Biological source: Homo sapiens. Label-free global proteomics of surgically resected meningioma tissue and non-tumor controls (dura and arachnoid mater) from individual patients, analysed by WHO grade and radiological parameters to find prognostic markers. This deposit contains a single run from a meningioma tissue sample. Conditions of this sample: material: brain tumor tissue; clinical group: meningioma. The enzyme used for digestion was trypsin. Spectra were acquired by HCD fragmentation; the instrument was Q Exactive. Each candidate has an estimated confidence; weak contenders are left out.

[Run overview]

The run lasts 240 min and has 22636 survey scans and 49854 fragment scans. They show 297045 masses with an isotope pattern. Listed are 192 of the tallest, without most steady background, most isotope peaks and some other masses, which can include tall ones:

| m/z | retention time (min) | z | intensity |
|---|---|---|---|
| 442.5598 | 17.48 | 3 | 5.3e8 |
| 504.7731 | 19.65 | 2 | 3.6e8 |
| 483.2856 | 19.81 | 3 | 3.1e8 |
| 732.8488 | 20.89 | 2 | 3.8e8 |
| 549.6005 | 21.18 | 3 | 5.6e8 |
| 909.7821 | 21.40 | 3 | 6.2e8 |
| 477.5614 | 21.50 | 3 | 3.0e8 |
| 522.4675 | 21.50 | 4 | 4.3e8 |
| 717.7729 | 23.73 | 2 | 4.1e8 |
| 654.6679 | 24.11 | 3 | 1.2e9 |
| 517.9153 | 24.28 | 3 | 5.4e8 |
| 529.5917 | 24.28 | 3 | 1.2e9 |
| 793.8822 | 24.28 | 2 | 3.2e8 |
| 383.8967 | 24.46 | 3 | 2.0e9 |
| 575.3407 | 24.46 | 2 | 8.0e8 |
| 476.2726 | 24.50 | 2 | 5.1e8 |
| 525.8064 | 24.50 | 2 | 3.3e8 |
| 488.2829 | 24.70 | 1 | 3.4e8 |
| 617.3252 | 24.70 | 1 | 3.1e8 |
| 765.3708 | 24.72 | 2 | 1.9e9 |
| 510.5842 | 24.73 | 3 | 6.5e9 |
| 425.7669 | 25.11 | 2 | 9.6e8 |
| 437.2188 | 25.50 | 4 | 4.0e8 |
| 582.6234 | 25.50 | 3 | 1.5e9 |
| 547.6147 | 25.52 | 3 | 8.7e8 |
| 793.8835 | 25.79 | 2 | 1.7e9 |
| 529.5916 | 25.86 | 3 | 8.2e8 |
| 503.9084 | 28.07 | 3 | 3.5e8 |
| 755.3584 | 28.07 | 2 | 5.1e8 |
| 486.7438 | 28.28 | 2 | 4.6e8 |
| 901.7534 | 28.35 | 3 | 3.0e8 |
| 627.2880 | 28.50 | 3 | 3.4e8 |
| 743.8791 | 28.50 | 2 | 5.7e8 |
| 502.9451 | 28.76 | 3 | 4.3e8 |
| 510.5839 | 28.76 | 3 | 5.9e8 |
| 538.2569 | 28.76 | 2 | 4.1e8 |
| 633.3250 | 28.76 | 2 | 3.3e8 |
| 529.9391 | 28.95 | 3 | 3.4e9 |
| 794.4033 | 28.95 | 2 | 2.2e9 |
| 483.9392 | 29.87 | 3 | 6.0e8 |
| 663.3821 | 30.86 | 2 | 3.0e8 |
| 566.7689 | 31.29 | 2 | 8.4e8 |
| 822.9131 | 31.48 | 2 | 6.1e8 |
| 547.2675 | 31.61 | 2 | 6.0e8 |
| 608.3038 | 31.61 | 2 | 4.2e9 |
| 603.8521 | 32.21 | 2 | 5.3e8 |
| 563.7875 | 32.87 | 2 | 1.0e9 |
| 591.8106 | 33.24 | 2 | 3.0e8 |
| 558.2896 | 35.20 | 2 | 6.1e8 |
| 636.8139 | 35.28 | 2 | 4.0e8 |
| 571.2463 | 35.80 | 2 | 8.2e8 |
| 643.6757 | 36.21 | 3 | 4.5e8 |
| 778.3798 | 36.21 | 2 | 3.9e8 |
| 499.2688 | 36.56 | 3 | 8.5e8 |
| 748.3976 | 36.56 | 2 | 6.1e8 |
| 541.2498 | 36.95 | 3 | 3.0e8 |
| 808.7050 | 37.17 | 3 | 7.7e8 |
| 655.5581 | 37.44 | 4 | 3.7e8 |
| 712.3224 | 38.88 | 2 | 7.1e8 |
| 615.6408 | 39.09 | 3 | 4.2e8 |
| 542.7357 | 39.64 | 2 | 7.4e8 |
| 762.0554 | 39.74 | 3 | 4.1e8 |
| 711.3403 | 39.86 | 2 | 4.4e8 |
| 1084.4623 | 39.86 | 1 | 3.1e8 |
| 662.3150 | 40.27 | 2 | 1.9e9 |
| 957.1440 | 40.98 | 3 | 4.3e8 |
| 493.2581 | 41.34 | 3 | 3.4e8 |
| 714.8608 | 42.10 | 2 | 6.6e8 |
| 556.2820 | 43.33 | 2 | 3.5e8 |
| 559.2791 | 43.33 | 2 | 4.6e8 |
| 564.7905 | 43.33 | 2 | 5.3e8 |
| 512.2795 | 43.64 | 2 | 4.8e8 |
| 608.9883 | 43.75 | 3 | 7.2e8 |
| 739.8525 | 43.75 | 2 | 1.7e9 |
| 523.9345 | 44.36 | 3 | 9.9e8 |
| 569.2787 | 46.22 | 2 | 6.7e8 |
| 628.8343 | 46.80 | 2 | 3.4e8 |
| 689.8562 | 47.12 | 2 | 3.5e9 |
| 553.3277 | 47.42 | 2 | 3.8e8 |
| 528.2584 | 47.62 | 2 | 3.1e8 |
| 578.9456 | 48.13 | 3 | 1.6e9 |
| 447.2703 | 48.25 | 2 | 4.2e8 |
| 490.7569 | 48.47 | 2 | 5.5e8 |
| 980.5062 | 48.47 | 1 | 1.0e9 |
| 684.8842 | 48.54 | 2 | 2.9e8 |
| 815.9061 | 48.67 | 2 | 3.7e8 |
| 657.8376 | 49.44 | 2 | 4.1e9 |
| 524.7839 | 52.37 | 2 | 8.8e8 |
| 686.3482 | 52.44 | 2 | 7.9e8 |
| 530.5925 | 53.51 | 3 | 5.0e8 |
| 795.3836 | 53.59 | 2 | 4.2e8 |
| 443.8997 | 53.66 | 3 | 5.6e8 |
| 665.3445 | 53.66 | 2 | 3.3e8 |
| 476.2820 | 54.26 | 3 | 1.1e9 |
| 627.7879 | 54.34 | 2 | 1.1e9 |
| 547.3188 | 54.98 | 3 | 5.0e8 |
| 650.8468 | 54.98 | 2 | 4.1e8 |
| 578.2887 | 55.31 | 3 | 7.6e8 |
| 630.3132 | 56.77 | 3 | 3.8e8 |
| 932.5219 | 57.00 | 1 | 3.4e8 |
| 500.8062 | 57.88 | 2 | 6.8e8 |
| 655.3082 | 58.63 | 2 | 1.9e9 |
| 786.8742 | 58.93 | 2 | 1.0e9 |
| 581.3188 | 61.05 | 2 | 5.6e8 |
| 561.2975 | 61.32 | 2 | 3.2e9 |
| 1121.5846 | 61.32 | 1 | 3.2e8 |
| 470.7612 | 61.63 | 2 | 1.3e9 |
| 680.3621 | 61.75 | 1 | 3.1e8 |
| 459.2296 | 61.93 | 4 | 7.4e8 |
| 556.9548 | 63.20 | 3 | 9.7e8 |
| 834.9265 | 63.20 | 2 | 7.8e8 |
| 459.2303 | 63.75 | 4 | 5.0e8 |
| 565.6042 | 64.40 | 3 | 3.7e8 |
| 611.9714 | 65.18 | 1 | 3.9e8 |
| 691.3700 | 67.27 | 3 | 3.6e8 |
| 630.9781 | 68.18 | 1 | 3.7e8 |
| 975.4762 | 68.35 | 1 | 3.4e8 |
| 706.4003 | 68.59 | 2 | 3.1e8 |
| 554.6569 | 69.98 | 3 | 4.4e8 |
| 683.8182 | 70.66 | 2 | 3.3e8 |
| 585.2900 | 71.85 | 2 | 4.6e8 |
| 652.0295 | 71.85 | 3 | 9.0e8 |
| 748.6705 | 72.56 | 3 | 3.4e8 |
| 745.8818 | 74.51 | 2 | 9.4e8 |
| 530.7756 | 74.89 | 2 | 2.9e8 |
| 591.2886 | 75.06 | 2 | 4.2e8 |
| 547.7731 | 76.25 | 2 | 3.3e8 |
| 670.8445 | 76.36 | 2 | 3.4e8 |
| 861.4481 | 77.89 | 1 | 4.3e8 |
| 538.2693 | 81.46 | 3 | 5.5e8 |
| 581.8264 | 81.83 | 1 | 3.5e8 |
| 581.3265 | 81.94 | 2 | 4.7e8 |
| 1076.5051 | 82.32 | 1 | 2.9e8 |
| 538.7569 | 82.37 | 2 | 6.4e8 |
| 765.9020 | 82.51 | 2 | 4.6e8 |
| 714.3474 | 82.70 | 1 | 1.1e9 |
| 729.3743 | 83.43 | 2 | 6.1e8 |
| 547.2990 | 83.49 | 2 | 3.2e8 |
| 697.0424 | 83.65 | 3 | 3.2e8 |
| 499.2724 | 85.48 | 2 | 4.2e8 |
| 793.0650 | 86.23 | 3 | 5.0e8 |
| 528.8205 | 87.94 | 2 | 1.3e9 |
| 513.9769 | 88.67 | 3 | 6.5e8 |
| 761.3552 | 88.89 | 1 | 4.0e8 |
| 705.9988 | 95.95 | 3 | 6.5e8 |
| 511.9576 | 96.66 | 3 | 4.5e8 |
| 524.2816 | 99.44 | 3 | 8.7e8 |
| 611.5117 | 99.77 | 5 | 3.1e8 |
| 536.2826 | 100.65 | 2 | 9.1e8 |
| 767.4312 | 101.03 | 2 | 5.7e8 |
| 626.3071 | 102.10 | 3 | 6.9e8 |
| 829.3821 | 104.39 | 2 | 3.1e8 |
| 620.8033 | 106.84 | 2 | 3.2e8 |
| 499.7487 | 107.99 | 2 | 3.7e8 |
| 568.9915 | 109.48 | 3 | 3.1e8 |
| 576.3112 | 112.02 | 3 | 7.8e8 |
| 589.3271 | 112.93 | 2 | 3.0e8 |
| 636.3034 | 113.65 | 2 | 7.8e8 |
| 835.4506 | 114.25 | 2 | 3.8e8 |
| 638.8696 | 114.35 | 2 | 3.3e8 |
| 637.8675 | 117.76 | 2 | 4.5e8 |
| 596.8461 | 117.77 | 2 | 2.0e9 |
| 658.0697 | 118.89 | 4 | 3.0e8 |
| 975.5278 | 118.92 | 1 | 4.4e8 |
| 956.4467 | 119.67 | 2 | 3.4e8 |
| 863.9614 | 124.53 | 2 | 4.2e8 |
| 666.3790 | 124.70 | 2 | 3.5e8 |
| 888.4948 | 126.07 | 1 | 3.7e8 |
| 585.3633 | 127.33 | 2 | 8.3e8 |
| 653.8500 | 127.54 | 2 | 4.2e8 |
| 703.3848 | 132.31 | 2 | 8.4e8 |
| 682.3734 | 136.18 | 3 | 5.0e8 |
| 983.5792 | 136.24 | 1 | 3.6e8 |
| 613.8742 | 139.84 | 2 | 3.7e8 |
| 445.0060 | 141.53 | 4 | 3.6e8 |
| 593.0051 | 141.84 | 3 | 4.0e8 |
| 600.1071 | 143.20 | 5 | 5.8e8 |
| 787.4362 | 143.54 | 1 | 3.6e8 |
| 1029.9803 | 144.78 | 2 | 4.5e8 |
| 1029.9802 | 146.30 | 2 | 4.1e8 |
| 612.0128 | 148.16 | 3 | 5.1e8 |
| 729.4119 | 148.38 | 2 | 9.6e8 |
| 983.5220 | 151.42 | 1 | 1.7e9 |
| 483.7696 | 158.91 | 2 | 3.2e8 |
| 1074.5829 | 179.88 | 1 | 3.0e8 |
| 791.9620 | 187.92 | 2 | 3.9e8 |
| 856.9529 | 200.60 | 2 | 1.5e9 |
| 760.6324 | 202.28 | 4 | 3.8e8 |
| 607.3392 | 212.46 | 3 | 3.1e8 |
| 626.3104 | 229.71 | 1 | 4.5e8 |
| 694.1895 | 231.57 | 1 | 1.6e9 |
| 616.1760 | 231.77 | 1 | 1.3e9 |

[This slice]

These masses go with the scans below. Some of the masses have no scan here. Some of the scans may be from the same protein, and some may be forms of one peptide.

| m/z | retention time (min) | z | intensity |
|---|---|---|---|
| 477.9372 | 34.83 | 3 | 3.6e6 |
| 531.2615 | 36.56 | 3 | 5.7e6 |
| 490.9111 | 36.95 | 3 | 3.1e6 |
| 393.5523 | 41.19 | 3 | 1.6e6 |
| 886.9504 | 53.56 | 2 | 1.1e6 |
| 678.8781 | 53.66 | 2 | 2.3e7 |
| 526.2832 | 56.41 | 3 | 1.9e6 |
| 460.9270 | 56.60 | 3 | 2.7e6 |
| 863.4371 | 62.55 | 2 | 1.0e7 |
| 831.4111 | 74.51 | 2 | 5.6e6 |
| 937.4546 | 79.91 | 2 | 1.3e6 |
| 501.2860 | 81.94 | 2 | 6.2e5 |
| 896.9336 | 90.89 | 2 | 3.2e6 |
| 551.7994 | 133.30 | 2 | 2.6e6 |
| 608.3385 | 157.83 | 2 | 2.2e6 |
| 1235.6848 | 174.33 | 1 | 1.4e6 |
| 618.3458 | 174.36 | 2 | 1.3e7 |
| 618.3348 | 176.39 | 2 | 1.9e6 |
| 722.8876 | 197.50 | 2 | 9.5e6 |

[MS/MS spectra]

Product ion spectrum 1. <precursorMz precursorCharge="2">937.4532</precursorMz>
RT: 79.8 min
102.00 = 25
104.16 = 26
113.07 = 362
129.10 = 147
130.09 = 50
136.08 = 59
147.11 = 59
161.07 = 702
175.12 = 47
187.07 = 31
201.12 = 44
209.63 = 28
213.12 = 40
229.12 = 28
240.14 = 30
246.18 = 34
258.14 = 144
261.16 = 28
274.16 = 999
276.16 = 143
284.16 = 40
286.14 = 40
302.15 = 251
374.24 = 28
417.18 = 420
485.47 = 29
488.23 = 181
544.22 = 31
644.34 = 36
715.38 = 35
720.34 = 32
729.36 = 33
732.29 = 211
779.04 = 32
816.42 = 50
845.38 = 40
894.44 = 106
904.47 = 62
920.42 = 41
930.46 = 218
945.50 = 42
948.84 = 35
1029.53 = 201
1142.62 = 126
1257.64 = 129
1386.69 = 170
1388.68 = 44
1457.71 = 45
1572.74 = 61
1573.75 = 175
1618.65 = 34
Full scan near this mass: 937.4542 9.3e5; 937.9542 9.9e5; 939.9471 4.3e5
Plausible peptides: {"(+57.02)-MLDAEDIVNTARPDEK": "likely"}
Protein: Alpha-actinin-4 (ACTN4, O43707), if the peptide is right
Annotation:
y1-H2O	129.10
y1-NH3	130.09
y1	147.11
a1	161.07
DA internal	187.07
LD-CO internal	201.12
LD internal	229.12
y2-H2O	258.14
a2	274.16
y2	276.16
b2	302.15
b3	417.18
y4	488.23
y5	644.34
y6	715.38
y13²⁺	729.36
b6	732.29
y7	816.42
b7	845.38
y8	930.46
y9	1029.53
y10	1142.62
y11	1257.64
b12	1386.69
y13	1457.71
y14	1572.74

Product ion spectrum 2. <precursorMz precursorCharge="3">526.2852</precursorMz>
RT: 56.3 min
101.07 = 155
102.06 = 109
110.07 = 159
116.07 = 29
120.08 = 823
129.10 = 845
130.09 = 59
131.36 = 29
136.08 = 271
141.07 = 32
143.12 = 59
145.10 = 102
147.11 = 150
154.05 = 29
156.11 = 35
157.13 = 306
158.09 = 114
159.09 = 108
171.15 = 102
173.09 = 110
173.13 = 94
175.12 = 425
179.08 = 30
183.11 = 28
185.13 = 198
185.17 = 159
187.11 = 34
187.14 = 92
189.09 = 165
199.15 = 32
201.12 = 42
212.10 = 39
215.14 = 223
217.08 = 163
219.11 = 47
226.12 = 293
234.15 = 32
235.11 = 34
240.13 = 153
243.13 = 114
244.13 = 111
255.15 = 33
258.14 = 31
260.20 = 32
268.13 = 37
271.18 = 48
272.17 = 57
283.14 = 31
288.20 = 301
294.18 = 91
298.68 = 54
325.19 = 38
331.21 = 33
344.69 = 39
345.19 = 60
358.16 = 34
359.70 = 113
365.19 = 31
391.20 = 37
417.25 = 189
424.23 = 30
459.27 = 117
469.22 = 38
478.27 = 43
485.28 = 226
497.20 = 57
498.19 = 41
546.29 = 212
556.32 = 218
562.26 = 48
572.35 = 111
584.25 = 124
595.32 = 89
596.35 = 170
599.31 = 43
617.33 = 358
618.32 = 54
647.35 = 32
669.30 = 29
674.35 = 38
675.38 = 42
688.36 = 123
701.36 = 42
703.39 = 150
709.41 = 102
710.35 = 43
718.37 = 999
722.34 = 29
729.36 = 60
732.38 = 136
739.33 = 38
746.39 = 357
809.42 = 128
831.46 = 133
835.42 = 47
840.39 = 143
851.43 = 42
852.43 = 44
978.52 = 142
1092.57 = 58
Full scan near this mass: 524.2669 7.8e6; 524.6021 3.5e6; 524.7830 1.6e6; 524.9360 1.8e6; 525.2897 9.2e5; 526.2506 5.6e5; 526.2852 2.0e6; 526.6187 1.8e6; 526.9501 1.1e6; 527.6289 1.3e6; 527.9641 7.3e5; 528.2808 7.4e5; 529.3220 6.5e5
Plausible peptides: {"LAGDKNFITAEELR": "near certain"}
Protein: Alpha-actinin-4 (ACTN4, O43707)
Annotation:
imm. E	102.06
imm. F	120.08
TA-CO internal	145.10
a2	157.13
y1-NH3	158.09
TA internal	173.09
y1	175.12
b2	185.13
IT-CO internal	187.14
IT internal	215.14
b5²⁺	243.13
DK internal	244.13
y2-NH3	271.18
y2	288.20
y3	417.25
y4	546.29
b6	599.31
y5	617.33
y12-NH3²⁺	688.36
y6	718.37
b7-NH3	729.36
y13²⁺	732.38
b7	746.39
y7	831.46
y8	978.52
y9	1092.57

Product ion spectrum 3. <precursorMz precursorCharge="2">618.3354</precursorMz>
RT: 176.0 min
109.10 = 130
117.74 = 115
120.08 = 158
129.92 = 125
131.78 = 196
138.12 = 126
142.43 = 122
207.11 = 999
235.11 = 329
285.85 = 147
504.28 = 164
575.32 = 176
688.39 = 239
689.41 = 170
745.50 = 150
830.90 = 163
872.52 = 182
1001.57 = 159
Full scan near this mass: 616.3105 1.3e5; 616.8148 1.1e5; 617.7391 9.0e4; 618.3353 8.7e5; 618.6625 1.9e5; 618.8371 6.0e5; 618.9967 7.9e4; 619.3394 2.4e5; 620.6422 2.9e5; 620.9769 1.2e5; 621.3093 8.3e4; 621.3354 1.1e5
Plausible peptides: {"SFEALLADLTR": "near certain"}
Protein: Serine/threonine-protein kinase DCLK1 (DCLK1, O15075)
Annotation:
imm. F	120.08
a2	207.11
b2	235.11
y4	504.28
y5	575.32
y6	688.39
y8	872.52
y9	1001.57

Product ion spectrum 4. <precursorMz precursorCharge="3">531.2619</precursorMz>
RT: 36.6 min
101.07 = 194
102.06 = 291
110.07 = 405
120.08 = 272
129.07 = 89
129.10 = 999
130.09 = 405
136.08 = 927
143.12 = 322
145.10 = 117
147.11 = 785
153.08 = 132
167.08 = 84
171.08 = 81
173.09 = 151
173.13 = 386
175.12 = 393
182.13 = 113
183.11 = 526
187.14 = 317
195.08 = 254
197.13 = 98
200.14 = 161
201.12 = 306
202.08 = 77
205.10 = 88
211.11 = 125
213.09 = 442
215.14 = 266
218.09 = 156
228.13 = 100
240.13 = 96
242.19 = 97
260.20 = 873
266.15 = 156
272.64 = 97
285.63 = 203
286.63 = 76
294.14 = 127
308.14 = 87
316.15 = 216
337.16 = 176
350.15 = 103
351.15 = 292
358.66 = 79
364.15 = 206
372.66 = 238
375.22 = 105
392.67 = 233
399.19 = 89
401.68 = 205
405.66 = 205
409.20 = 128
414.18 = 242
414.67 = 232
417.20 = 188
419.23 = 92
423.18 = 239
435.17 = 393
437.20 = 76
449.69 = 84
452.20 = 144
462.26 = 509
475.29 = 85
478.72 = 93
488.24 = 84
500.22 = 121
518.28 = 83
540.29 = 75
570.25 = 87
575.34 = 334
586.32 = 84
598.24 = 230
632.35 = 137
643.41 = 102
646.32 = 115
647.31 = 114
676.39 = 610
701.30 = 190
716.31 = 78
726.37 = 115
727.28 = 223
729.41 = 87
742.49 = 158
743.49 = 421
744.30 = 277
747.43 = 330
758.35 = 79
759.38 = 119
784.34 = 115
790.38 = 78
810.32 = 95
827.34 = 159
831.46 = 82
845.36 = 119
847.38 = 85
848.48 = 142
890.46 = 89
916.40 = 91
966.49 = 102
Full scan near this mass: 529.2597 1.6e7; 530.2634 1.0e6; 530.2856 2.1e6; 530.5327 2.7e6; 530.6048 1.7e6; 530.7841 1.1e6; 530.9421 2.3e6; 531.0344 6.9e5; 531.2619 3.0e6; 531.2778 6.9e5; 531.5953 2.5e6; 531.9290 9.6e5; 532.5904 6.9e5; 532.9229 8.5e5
Plausible peptides: {"(+43.01)-HRDYETATLSDIK": "likely"}
Protein: Alpha-actinin-4 (ACTN4, O43707), if the peptide is right
Annotation:
imm. E	102.06
imm. H	110.07
y1-H2O	129.10
y1-NH3	130.09
imm. Y	136.08
TA-CO internal	145.10
y1	147.11
a1	153.08
TA internal	173.09
LS-CO internal	173.13
LS-H2O internal	183.11
TL-CO internal	187.14
TL-H2O internal	197.13
LS internal	201.12
TL internal	215.14
b3-NH3²⁺	218.09
y2-H2O	242.19
y2	260.20
b4²⁺	308.14
LSD internal	316.15
b5-NH3²⁺	364.15
b5²⁺	372.66
y3	375.22
b6-H2O²⁺	414.18
b6-NH3²⁺	414.67
TLSD internal	417.20
b6²⁺	423.18
b3-NH3	435.17
b7-H2O²⁺	449.69
b3	452.20
y4	462.26
b8-H2O²⁺	500.22
y5	575.34
b4-NH3	598.24
y6	676.39
a5	716.31
b5-NH3	727.28
y7-H2O	729.41
b5	744.30
y7	747.43
b6-H2O	827.34
b6	845.36
y8	848.48
b7	916.40

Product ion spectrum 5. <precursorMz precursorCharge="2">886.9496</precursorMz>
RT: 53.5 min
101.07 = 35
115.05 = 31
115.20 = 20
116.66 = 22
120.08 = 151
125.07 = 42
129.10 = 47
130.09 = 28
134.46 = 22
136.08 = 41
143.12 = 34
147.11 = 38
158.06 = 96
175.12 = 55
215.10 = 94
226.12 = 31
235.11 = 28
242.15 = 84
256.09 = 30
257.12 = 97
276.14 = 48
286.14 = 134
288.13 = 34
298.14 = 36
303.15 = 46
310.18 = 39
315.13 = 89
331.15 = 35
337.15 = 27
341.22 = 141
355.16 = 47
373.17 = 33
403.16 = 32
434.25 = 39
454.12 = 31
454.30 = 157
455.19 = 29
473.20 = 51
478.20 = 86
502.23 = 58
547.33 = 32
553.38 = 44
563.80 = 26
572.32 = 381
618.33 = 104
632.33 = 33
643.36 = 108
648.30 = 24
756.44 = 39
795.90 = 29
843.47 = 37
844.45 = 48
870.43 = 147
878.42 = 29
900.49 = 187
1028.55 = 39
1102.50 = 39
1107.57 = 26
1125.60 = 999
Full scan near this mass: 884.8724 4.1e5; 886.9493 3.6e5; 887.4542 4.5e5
Plausible peptides: {"VDASFQPQGSLAPTAQR": "near certain"}
Protein: Integrin alpha-10 (ITGA10, O75578)
Annotation:
imm. Q	101.07
imm. F	120.08
y1	175.12
b2	215.10
QP internal	226.12
SF internal	235.11
FQ internal	276.14
b3	286.14
b4-H2O	355.16
b4	373.17
b5-H2O	502.23
y5	572.32
y12-H2O²⁺	618.33
y6	643.36
b6	648.30
y7	756.44
y8	843.47
y9	900.49
y10	1028.55
y11	1125.60

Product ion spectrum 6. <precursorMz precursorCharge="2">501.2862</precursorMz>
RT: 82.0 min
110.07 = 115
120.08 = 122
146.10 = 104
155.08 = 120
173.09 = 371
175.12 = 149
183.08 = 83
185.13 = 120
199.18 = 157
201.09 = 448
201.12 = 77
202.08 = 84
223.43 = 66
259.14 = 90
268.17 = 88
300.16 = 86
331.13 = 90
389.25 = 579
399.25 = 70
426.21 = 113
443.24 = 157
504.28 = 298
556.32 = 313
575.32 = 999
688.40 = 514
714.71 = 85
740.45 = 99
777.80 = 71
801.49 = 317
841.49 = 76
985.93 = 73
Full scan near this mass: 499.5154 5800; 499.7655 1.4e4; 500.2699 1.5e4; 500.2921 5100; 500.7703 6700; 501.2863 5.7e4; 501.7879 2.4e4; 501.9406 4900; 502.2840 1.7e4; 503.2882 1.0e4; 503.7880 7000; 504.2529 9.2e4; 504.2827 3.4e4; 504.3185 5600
Compared with scan 3, the neutral mass is about 234.10 Da lighter. Recurring here: that scan's y4, y5 and y6.
Plausible peptides: {"EALLADLTR": "near certain"}
Protein: Serine/threonine-protein kinase DCLK1 (DCLK1, O15075)
Annotation:
a2	173.09
y1	175.12
b2-H2O	183.08
AL internal	185.13
b2	201.09
y2-NH3	259.14
LAD internal	300.16
y3	389.25
y4	504.28
y5	575.32
y6	688.40

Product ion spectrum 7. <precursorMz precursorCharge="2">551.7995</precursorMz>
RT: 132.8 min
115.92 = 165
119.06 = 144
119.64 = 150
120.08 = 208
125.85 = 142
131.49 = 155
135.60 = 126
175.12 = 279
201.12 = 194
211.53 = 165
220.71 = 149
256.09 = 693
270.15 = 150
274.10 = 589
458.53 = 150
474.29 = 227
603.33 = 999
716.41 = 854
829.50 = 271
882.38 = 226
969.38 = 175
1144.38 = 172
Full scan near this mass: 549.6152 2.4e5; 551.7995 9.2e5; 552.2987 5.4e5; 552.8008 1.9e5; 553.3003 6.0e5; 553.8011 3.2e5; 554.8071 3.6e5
Plausible peptides: {"ASDLLEWIR": "near certain"}
Protein: Alpha-actinin-4 (ACTN4, O43707) (or a close relative)
Annotation:
y1	175.12
b3-H2O	256.09
b3	274.10
y3	474.29
y4	603.33
y5	716.41
y6	829.50

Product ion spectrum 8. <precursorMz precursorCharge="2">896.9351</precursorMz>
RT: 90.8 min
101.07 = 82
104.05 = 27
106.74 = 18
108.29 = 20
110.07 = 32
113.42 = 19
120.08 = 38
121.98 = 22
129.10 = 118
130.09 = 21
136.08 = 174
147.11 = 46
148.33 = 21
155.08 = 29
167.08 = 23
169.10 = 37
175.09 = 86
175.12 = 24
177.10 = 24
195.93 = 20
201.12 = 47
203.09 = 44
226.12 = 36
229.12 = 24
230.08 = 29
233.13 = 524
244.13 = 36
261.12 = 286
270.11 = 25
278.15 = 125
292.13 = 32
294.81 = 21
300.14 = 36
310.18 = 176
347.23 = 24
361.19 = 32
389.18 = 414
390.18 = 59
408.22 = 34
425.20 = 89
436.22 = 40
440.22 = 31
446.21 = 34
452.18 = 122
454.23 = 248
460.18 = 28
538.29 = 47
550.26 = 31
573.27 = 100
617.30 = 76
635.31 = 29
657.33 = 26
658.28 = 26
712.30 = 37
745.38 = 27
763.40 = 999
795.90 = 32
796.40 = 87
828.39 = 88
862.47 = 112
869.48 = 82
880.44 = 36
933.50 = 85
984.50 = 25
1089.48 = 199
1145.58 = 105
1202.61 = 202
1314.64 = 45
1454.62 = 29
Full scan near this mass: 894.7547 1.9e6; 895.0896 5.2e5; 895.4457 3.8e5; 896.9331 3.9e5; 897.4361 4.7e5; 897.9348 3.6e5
Plausible peptides: {"MAPYQGPDAVPGALDYK": "near certain"}
Protein: Alpha-actinin-4 (ACTN4, O43707)
Annotation:
imm. Q	101.07
imm. M	104.05
y1-H2O	129.10
y1-NH3	130.09
imm. Y	136.08
y1	147.11
a2	175.09
b2	203.09
PGA internal	226.12
GPD internal	270.11
b3	300.14
y2	310.18
PYQ internal	389.18
y3	425.20
PYQG internal	446.21
PGALD internal	454.23
y4	538.29
PGALDY internal	617.30
PYQGPD internal	658.28
y7-H2O	745.38
y7	763.40
y15²⁺	795.90
y8	862.47
y9	933.50
y11	1145.58
y12	1202.61

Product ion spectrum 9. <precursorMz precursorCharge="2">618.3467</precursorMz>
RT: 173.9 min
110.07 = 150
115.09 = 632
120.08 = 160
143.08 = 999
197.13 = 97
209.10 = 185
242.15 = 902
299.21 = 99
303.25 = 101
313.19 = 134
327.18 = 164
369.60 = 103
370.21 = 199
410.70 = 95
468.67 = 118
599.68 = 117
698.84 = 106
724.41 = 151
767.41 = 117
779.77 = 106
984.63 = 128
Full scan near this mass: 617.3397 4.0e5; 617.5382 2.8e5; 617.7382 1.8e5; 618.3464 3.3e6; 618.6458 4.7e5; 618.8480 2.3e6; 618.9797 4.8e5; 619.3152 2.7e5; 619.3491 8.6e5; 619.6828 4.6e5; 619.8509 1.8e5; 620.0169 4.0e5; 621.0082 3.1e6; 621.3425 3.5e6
Plausible peptides: {"AAVQKAIPM(+15.99)YK": "very likely"}
Protein: V-type proton ATPase subunit E 1 (ATP6V1E1, P36543)
Annotation:
a2	115.09
b2	143.08
b3	242.15
b4	370.21

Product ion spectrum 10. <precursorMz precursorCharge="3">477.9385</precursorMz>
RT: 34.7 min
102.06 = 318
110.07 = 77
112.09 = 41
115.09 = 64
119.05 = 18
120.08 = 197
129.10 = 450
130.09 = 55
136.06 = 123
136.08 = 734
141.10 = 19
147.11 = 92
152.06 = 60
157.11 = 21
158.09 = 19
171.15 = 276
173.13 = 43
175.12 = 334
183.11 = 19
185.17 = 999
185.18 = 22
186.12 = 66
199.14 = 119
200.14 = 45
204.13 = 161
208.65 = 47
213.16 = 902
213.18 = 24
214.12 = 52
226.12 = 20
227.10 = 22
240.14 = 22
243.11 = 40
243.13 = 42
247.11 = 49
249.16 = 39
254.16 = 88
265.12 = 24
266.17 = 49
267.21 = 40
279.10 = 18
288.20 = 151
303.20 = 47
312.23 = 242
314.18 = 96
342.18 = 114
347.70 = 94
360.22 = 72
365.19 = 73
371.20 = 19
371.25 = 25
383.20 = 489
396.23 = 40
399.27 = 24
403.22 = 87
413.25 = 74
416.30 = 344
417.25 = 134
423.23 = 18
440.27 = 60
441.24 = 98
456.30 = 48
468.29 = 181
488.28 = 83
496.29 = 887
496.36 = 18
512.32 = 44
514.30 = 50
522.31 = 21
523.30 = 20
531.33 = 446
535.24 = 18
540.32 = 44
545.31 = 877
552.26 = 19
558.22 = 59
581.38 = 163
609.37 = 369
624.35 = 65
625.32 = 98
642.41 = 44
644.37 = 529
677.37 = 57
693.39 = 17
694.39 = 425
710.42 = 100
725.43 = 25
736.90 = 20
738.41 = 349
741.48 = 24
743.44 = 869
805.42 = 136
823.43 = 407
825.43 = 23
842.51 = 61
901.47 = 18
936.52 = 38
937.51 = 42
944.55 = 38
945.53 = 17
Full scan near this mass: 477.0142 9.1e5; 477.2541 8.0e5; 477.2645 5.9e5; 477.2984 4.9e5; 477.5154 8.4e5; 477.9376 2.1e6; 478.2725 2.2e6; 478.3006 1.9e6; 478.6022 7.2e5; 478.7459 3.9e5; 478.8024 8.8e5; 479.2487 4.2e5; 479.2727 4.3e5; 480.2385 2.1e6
Plausible peptides: {"RPELIEYDKLR": "near certain"}
Protein: Alpha-actinin-4 (ACTN4, O43707)
Annotation:
imm. E	102.06
imm. R-NH3	112.09
imm. Y	136.08
y1-H2O	157.11
y1-NH3	158.09
y1	175.12
y3-NH3²⁺	200.14
y3²⁺	208.65
b4-NH3²⁺	240.14
b2	254.16
y4²⁺	266.17
y2	288.20
y5²⁺	347.70
b3-H2O	365.19
b3	383.20
y3-NH3	399.27
y6-H2O²⁺	403.22
y3	416.30
a4	468.29
b4	496.29
y4-NH3	514.30
y4	531.33
a5	581.38
b5	609.37
y5-NH3	677.37
y5	694.39
a6	710.42
b6	738.41
y6-H2O	805.42
y6	823.43
b7	901.47
y7	936.52

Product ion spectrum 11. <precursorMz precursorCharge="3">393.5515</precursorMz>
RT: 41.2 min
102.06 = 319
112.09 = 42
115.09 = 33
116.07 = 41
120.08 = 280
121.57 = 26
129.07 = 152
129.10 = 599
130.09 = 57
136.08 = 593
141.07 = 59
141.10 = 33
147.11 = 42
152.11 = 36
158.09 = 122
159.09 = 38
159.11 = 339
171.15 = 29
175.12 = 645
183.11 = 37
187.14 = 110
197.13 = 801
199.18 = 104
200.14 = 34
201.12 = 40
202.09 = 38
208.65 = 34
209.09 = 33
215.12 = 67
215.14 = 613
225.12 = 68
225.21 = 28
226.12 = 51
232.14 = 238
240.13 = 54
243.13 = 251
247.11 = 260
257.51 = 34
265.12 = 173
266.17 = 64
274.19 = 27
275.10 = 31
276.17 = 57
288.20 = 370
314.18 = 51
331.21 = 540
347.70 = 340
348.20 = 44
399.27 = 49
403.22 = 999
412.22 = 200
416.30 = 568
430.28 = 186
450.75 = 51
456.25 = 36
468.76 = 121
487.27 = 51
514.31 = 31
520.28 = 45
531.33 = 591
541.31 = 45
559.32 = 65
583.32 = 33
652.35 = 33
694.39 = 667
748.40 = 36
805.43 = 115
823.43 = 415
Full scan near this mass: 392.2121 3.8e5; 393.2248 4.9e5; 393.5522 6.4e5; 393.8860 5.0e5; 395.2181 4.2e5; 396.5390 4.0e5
Relative to scan 10, the neutral mass is about 253.16 Da lighter. The peaks in common include scan 10's y2, y3, y3²⁺, y4, y4²⁺, y5, y5²⁺ and y6. Shifted by that mass: scan 10's b4 to 243.13 (b2 here).
Plausible peptides: {"ELIEYDKLR": "near certain"}
Protein: Alpha-actinin-4 (ACTN4, O43707)
Annotation:
a1	102.06
imm. R-NH3	112.09
imm. Y	136.08
y1-NH3	158.09
y1	175.12
y3-NH3²⁺	200.14
y3²⁺	208.65
a2	215.14
b2-H2O	225.12
b2	243.13
y4²⁺	266.17
y2	288.20
y5²⁺	347.70
y3-NH3	399.27
y6-H2O²⁺	403.22
y6²⁺	412.22
y3	416.30
y7²⁺	468.76
YDKL internal	520.28
y4	531.33
y5	694.39
y6-H2O	805.43
y6	823.43

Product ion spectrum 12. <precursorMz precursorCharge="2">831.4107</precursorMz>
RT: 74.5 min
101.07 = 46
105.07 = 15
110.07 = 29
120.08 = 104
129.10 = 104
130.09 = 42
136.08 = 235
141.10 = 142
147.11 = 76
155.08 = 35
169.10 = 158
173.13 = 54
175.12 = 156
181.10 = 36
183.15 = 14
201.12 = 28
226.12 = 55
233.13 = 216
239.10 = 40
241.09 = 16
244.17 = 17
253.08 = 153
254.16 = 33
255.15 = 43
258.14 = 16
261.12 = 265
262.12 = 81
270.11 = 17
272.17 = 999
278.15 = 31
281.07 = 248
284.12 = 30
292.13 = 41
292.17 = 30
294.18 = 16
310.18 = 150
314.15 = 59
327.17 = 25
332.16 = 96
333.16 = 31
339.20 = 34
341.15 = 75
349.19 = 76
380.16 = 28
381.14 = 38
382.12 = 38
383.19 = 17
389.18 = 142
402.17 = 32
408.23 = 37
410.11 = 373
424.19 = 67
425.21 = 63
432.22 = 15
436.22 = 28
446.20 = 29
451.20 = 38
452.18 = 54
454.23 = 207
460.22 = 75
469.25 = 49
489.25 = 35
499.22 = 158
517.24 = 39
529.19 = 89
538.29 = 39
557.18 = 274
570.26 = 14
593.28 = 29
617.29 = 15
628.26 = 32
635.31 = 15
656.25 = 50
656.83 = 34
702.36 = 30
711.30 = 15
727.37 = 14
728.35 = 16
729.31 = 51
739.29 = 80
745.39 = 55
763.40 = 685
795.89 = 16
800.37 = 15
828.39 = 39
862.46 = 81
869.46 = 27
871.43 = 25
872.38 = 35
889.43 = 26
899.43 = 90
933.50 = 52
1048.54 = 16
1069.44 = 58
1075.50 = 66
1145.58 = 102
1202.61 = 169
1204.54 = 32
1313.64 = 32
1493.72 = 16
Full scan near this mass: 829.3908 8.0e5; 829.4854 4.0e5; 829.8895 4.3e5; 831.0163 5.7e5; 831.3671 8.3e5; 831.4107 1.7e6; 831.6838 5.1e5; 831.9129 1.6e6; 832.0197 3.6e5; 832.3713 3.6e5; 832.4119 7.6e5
Relative to scan 8, the neutral mass is about 131.05 Da lighter. Shared peaks include that scan's y3, y4, y7, y8, y9, y11, y12 and y15²⁺.
Plausible peptides: {"APYQGPDAVPGALDYK": "near certain"}
Protein: Alpha-actinin-4 (ACTN4, O43707)
Annotation:
imm. Q	101.07
y1-H2O	129.10
y1-NH3	130.09
imm. Y	136.08
a2	141.10
y1	147.11
b2	169.10
PGA internal	226.12
GPD internal	270.11
PDA internal	284.12
y2-H2O	292.17
y2	310.18
b3-H2O	314.15
b3	332.16
PGAL internal	339.20
GPDA internal	341.15
PDAV internal	383.19
PYQ internal	389.18
y3	425.21
a4	432.22
PYQG internal	446.20
PGALD internal	454.23
b4	460.22
b5-H2O	499.22
b5	517.24
y4	538.29
PGALDY internal	617.29
y13-H2O²⁺	656.83
b7-H2O	711.30
b7	729.31
y7-H2O	745.39
y7	763.40
y15²⁺	795.89
y8	862.46
a9	871.43
b9	899.43
y9	933.50
y10	1048.54
y11	1145.58
y12	1202.61
y13-NH3	1313.64
y14	1493.72

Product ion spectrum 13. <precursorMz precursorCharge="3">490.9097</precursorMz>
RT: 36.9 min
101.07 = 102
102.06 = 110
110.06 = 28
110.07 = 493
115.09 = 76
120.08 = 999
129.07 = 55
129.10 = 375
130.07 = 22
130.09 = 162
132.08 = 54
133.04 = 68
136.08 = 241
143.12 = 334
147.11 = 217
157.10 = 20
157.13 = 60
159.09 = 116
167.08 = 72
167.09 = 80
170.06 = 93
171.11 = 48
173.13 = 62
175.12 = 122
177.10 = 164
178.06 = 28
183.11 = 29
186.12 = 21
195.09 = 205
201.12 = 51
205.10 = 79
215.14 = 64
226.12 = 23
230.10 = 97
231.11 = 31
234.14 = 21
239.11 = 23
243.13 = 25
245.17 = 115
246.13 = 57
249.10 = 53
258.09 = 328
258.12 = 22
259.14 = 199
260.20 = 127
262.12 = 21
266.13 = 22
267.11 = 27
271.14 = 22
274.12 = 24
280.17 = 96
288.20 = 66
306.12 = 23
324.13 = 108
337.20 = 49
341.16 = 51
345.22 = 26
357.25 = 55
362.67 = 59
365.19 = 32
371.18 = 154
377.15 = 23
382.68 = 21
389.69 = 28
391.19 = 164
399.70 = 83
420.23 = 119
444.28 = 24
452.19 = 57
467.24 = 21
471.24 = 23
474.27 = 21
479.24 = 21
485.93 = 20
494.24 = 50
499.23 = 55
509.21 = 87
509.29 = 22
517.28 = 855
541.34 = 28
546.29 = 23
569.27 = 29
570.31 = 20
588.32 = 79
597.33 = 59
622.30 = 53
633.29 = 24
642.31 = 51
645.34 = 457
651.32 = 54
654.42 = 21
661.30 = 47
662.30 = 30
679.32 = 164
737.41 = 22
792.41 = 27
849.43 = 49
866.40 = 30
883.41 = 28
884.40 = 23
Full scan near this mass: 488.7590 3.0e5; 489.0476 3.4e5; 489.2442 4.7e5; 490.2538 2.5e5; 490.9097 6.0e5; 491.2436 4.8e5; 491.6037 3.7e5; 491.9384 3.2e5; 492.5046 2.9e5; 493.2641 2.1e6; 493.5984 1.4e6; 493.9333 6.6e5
Plausible peptides: {"GLGHEQGFGAPC(+57.02)LK": "near certain"}
Protein: Testin (TES, Q9UGI8)
Annotation:
imm. Q	101.07
imm. E	102.06
imm. H	110.07
imm. F	120.08
GA internal	129.07
y1-H2O	129.10
y1-NH3	130.09
imm. C(cam)	133.04
a2	143.12
y1	147.11
GH-CO internal	167.09
b2	171.11
GF-CO internal	177.10
GH internal	195.09
GF internal	205.10
GAP internal	226.12
PC(+57.02)-CO internal	230.10
HE-CO internal	239.11
C(+57.02)L-CO internal	246.13
HE-H2O internal	249.10
PC(+57.02) internal	258.09
y4²⁺	259.14
y2	260.20
GFG internal	262.12
HE internal	267.11
C(+57.02)L internal	274.12
GHE-H2O internal	306.12
GHE internal	324.13
a4	337.20
b4	365.19
PC(+57.02)L internal	371.18
y3	420.23
GHEQ internal	452.19
b5	494.24
y4	517.28
y5	588.32
b6	622.30
y12-NH3²⁺	642.31
y6	645.34
a7	651.32
b7-H2O	661.30
b7-NH3	662.30
b7	679.32
y7	792.41
y8	849.43
b9	883.41

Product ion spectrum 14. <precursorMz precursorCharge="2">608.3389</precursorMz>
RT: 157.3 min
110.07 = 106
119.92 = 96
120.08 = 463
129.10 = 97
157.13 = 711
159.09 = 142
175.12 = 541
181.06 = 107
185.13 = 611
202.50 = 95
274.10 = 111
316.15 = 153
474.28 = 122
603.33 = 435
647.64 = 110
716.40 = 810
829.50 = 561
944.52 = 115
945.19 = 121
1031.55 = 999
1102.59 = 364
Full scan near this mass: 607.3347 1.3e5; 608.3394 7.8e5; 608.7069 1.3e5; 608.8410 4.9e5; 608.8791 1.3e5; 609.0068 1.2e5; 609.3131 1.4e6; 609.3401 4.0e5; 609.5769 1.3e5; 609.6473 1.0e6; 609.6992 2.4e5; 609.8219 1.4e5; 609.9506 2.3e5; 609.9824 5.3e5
Against scan 7, this peptide measures about 113.08 Da heavier. Recurring here: that scan's y1, y3, y4, y5 and y6.
Plausible peptides: {"LASDLLEWIR": "near certain"}
Protein: Alpha-actinin-4 (ACTN4, O43707) (or a close relative)
Annotation:
a2	157.13
imm. W	159.09
y1	175.12
b2	185.13
ASD internal	274.10
SDL internal	316.15
y3	474.28
y4	603.33
y5	716.40
y6	829.50
y7	944.52
y8	1031.55
y9	1102.59

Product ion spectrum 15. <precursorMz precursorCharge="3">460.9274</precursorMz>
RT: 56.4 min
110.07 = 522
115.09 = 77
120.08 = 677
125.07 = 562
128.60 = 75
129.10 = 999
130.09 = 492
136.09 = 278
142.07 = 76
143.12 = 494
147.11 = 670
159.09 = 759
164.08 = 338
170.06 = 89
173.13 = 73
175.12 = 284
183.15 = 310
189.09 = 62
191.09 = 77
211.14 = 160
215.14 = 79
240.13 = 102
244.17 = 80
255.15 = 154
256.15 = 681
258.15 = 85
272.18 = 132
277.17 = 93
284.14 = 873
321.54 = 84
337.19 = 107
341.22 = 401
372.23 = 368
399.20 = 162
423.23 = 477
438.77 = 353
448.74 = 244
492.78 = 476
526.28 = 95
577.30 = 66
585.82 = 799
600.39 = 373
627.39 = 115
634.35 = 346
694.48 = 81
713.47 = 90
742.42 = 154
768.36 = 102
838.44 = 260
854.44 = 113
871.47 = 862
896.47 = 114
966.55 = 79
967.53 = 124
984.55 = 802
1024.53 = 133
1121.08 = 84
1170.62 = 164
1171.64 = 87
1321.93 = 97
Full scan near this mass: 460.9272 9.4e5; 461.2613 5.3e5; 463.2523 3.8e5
Plausible peptides: {"IPWLEDRVPQK": "near certain"}
Protein: Alpha-actinin-4 (ACTN4, O43707)
Annotation:
y1-H2O	129.10
y1-NH3	130.09
y1	147.11
imm. W	159.09
a2	183.15
b2	211.14
PW-CO internal	256.15
y2-NH3	258.15
PW internal	284.14
y3	372.23
y10³⁺	423.23
y8²⁺	492.78
y9-NH3²⁺	577.30
y9²⁺	585.82
y5	627.39
y10²⁺	634.35
y6	742.42
y7-NH3	854.44
y7	871.47
y8-H2O	966.55
y8-NH3	967.53
y8	984.55
y9	1170.62

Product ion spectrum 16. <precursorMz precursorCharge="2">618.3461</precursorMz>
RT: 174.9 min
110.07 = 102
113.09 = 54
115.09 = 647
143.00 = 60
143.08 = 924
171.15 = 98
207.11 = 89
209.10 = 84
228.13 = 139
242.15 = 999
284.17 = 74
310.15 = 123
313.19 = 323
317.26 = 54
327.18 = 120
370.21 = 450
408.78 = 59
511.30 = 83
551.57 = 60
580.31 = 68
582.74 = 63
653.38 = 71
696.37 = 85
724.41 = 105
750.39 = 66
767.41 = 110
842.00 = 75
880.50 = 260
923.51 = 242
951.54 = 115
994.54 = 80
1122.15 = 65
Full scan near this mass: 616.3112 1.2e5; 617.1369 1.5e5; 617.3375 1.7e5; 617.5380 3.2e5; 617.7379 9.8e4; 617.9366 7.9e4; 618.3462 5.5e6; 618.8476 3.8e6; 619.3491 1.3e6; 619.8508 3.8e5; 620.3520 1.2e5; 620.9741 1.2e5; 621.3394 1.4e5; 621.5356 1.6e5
The same precursor as scan 9. Shared peaks include scan 9's b2, b3 and b4.
Plausible peptides: {"AAVQKAIPM(+15.99)YK": "likely"}
Protein: V-type proton ATPase subunit E 1 (ATP6V1E1, P36543), if the peptide is right
Annotation:
a2	115.09
b2	143.08
VQ internal	228.13
b3	242.15
b4	370.21
y8	994.54

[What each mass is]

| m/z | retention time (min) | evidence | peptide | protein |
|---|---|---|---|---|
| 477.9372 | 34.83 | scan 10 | RPELIEYDKLR | ACTN4 |
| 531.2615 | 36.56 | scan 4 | (+43.01)-HRDYETATLSDIK (uncertain) | ACTN4, if the peptide is right |
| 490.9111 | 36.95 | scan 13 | GLGHEQGFGAPC(+57.02)LK | TES |
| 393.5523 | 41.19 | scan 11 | ELIEYDKLR | ACTN4 |
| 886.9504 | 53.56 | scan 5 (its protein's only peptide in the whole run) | VDASFQPQGSLAPTAQR | ITGA10 (rests on one peptide) |
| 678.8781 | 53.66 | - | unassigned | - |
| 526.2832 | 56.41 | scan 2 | LAGDKNFITAEELR | ACTN4 |
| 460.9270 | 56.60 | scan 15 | IPWLEDRVPQK | ACTN4 |
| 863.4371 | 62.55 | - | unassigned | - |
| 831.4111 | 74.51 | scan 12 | APYQGPDAVPGALDYK | ACTN4 |
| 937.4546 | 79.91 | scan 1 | (+57.02)-MLDAEDIVNTARPDEK (uncertain) | ACTN4, if the peptide is right |
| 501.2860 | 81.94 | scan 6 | EALLADLTR | DCLK1 |
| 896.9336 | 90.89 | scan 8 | MAPYQGPDAVPGALDYK | ACTN4 |
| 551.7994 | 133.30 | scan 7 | ASDLLEWIR | ACTN4 (or a close relative) |
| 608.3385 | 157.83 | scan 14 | LASDLLEWIR | ACTN4 (or a close relative) |
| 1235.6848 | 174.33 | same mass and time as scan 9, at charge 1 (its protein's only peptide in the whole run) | AAVQKAIPM(+15.99)YK | ATP6V1E1 (rests on one peptide) |
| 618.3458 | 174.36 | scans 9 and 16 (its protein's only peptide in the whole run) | AAVQKAIPM(+15.99)YK | ATP6V1E1 (rests on one peptide) |
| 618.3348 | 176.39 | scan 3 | SFEALLADLTR | DCLK1 |
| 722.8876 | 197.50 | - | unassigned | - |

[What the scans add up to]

- Scans 2, 7, 8, 10, 11, 12, 14 and 15: 8 peptides of Alpha-actinin-4 (ACTN4, O43707). These scans cover residues 206-216, 301-310, 313-323, 855-868 and 883-899 of its 911 residues. 2 of the peptides could also come from a close relative. Scans 1 and 4 may belong here too.
- Scans 3 and 6: 2 peptides of Serine/threonine-protein kinase DCLK1 (DCLK1, O15075). These scans cover residues 83-93 of its 740 residues.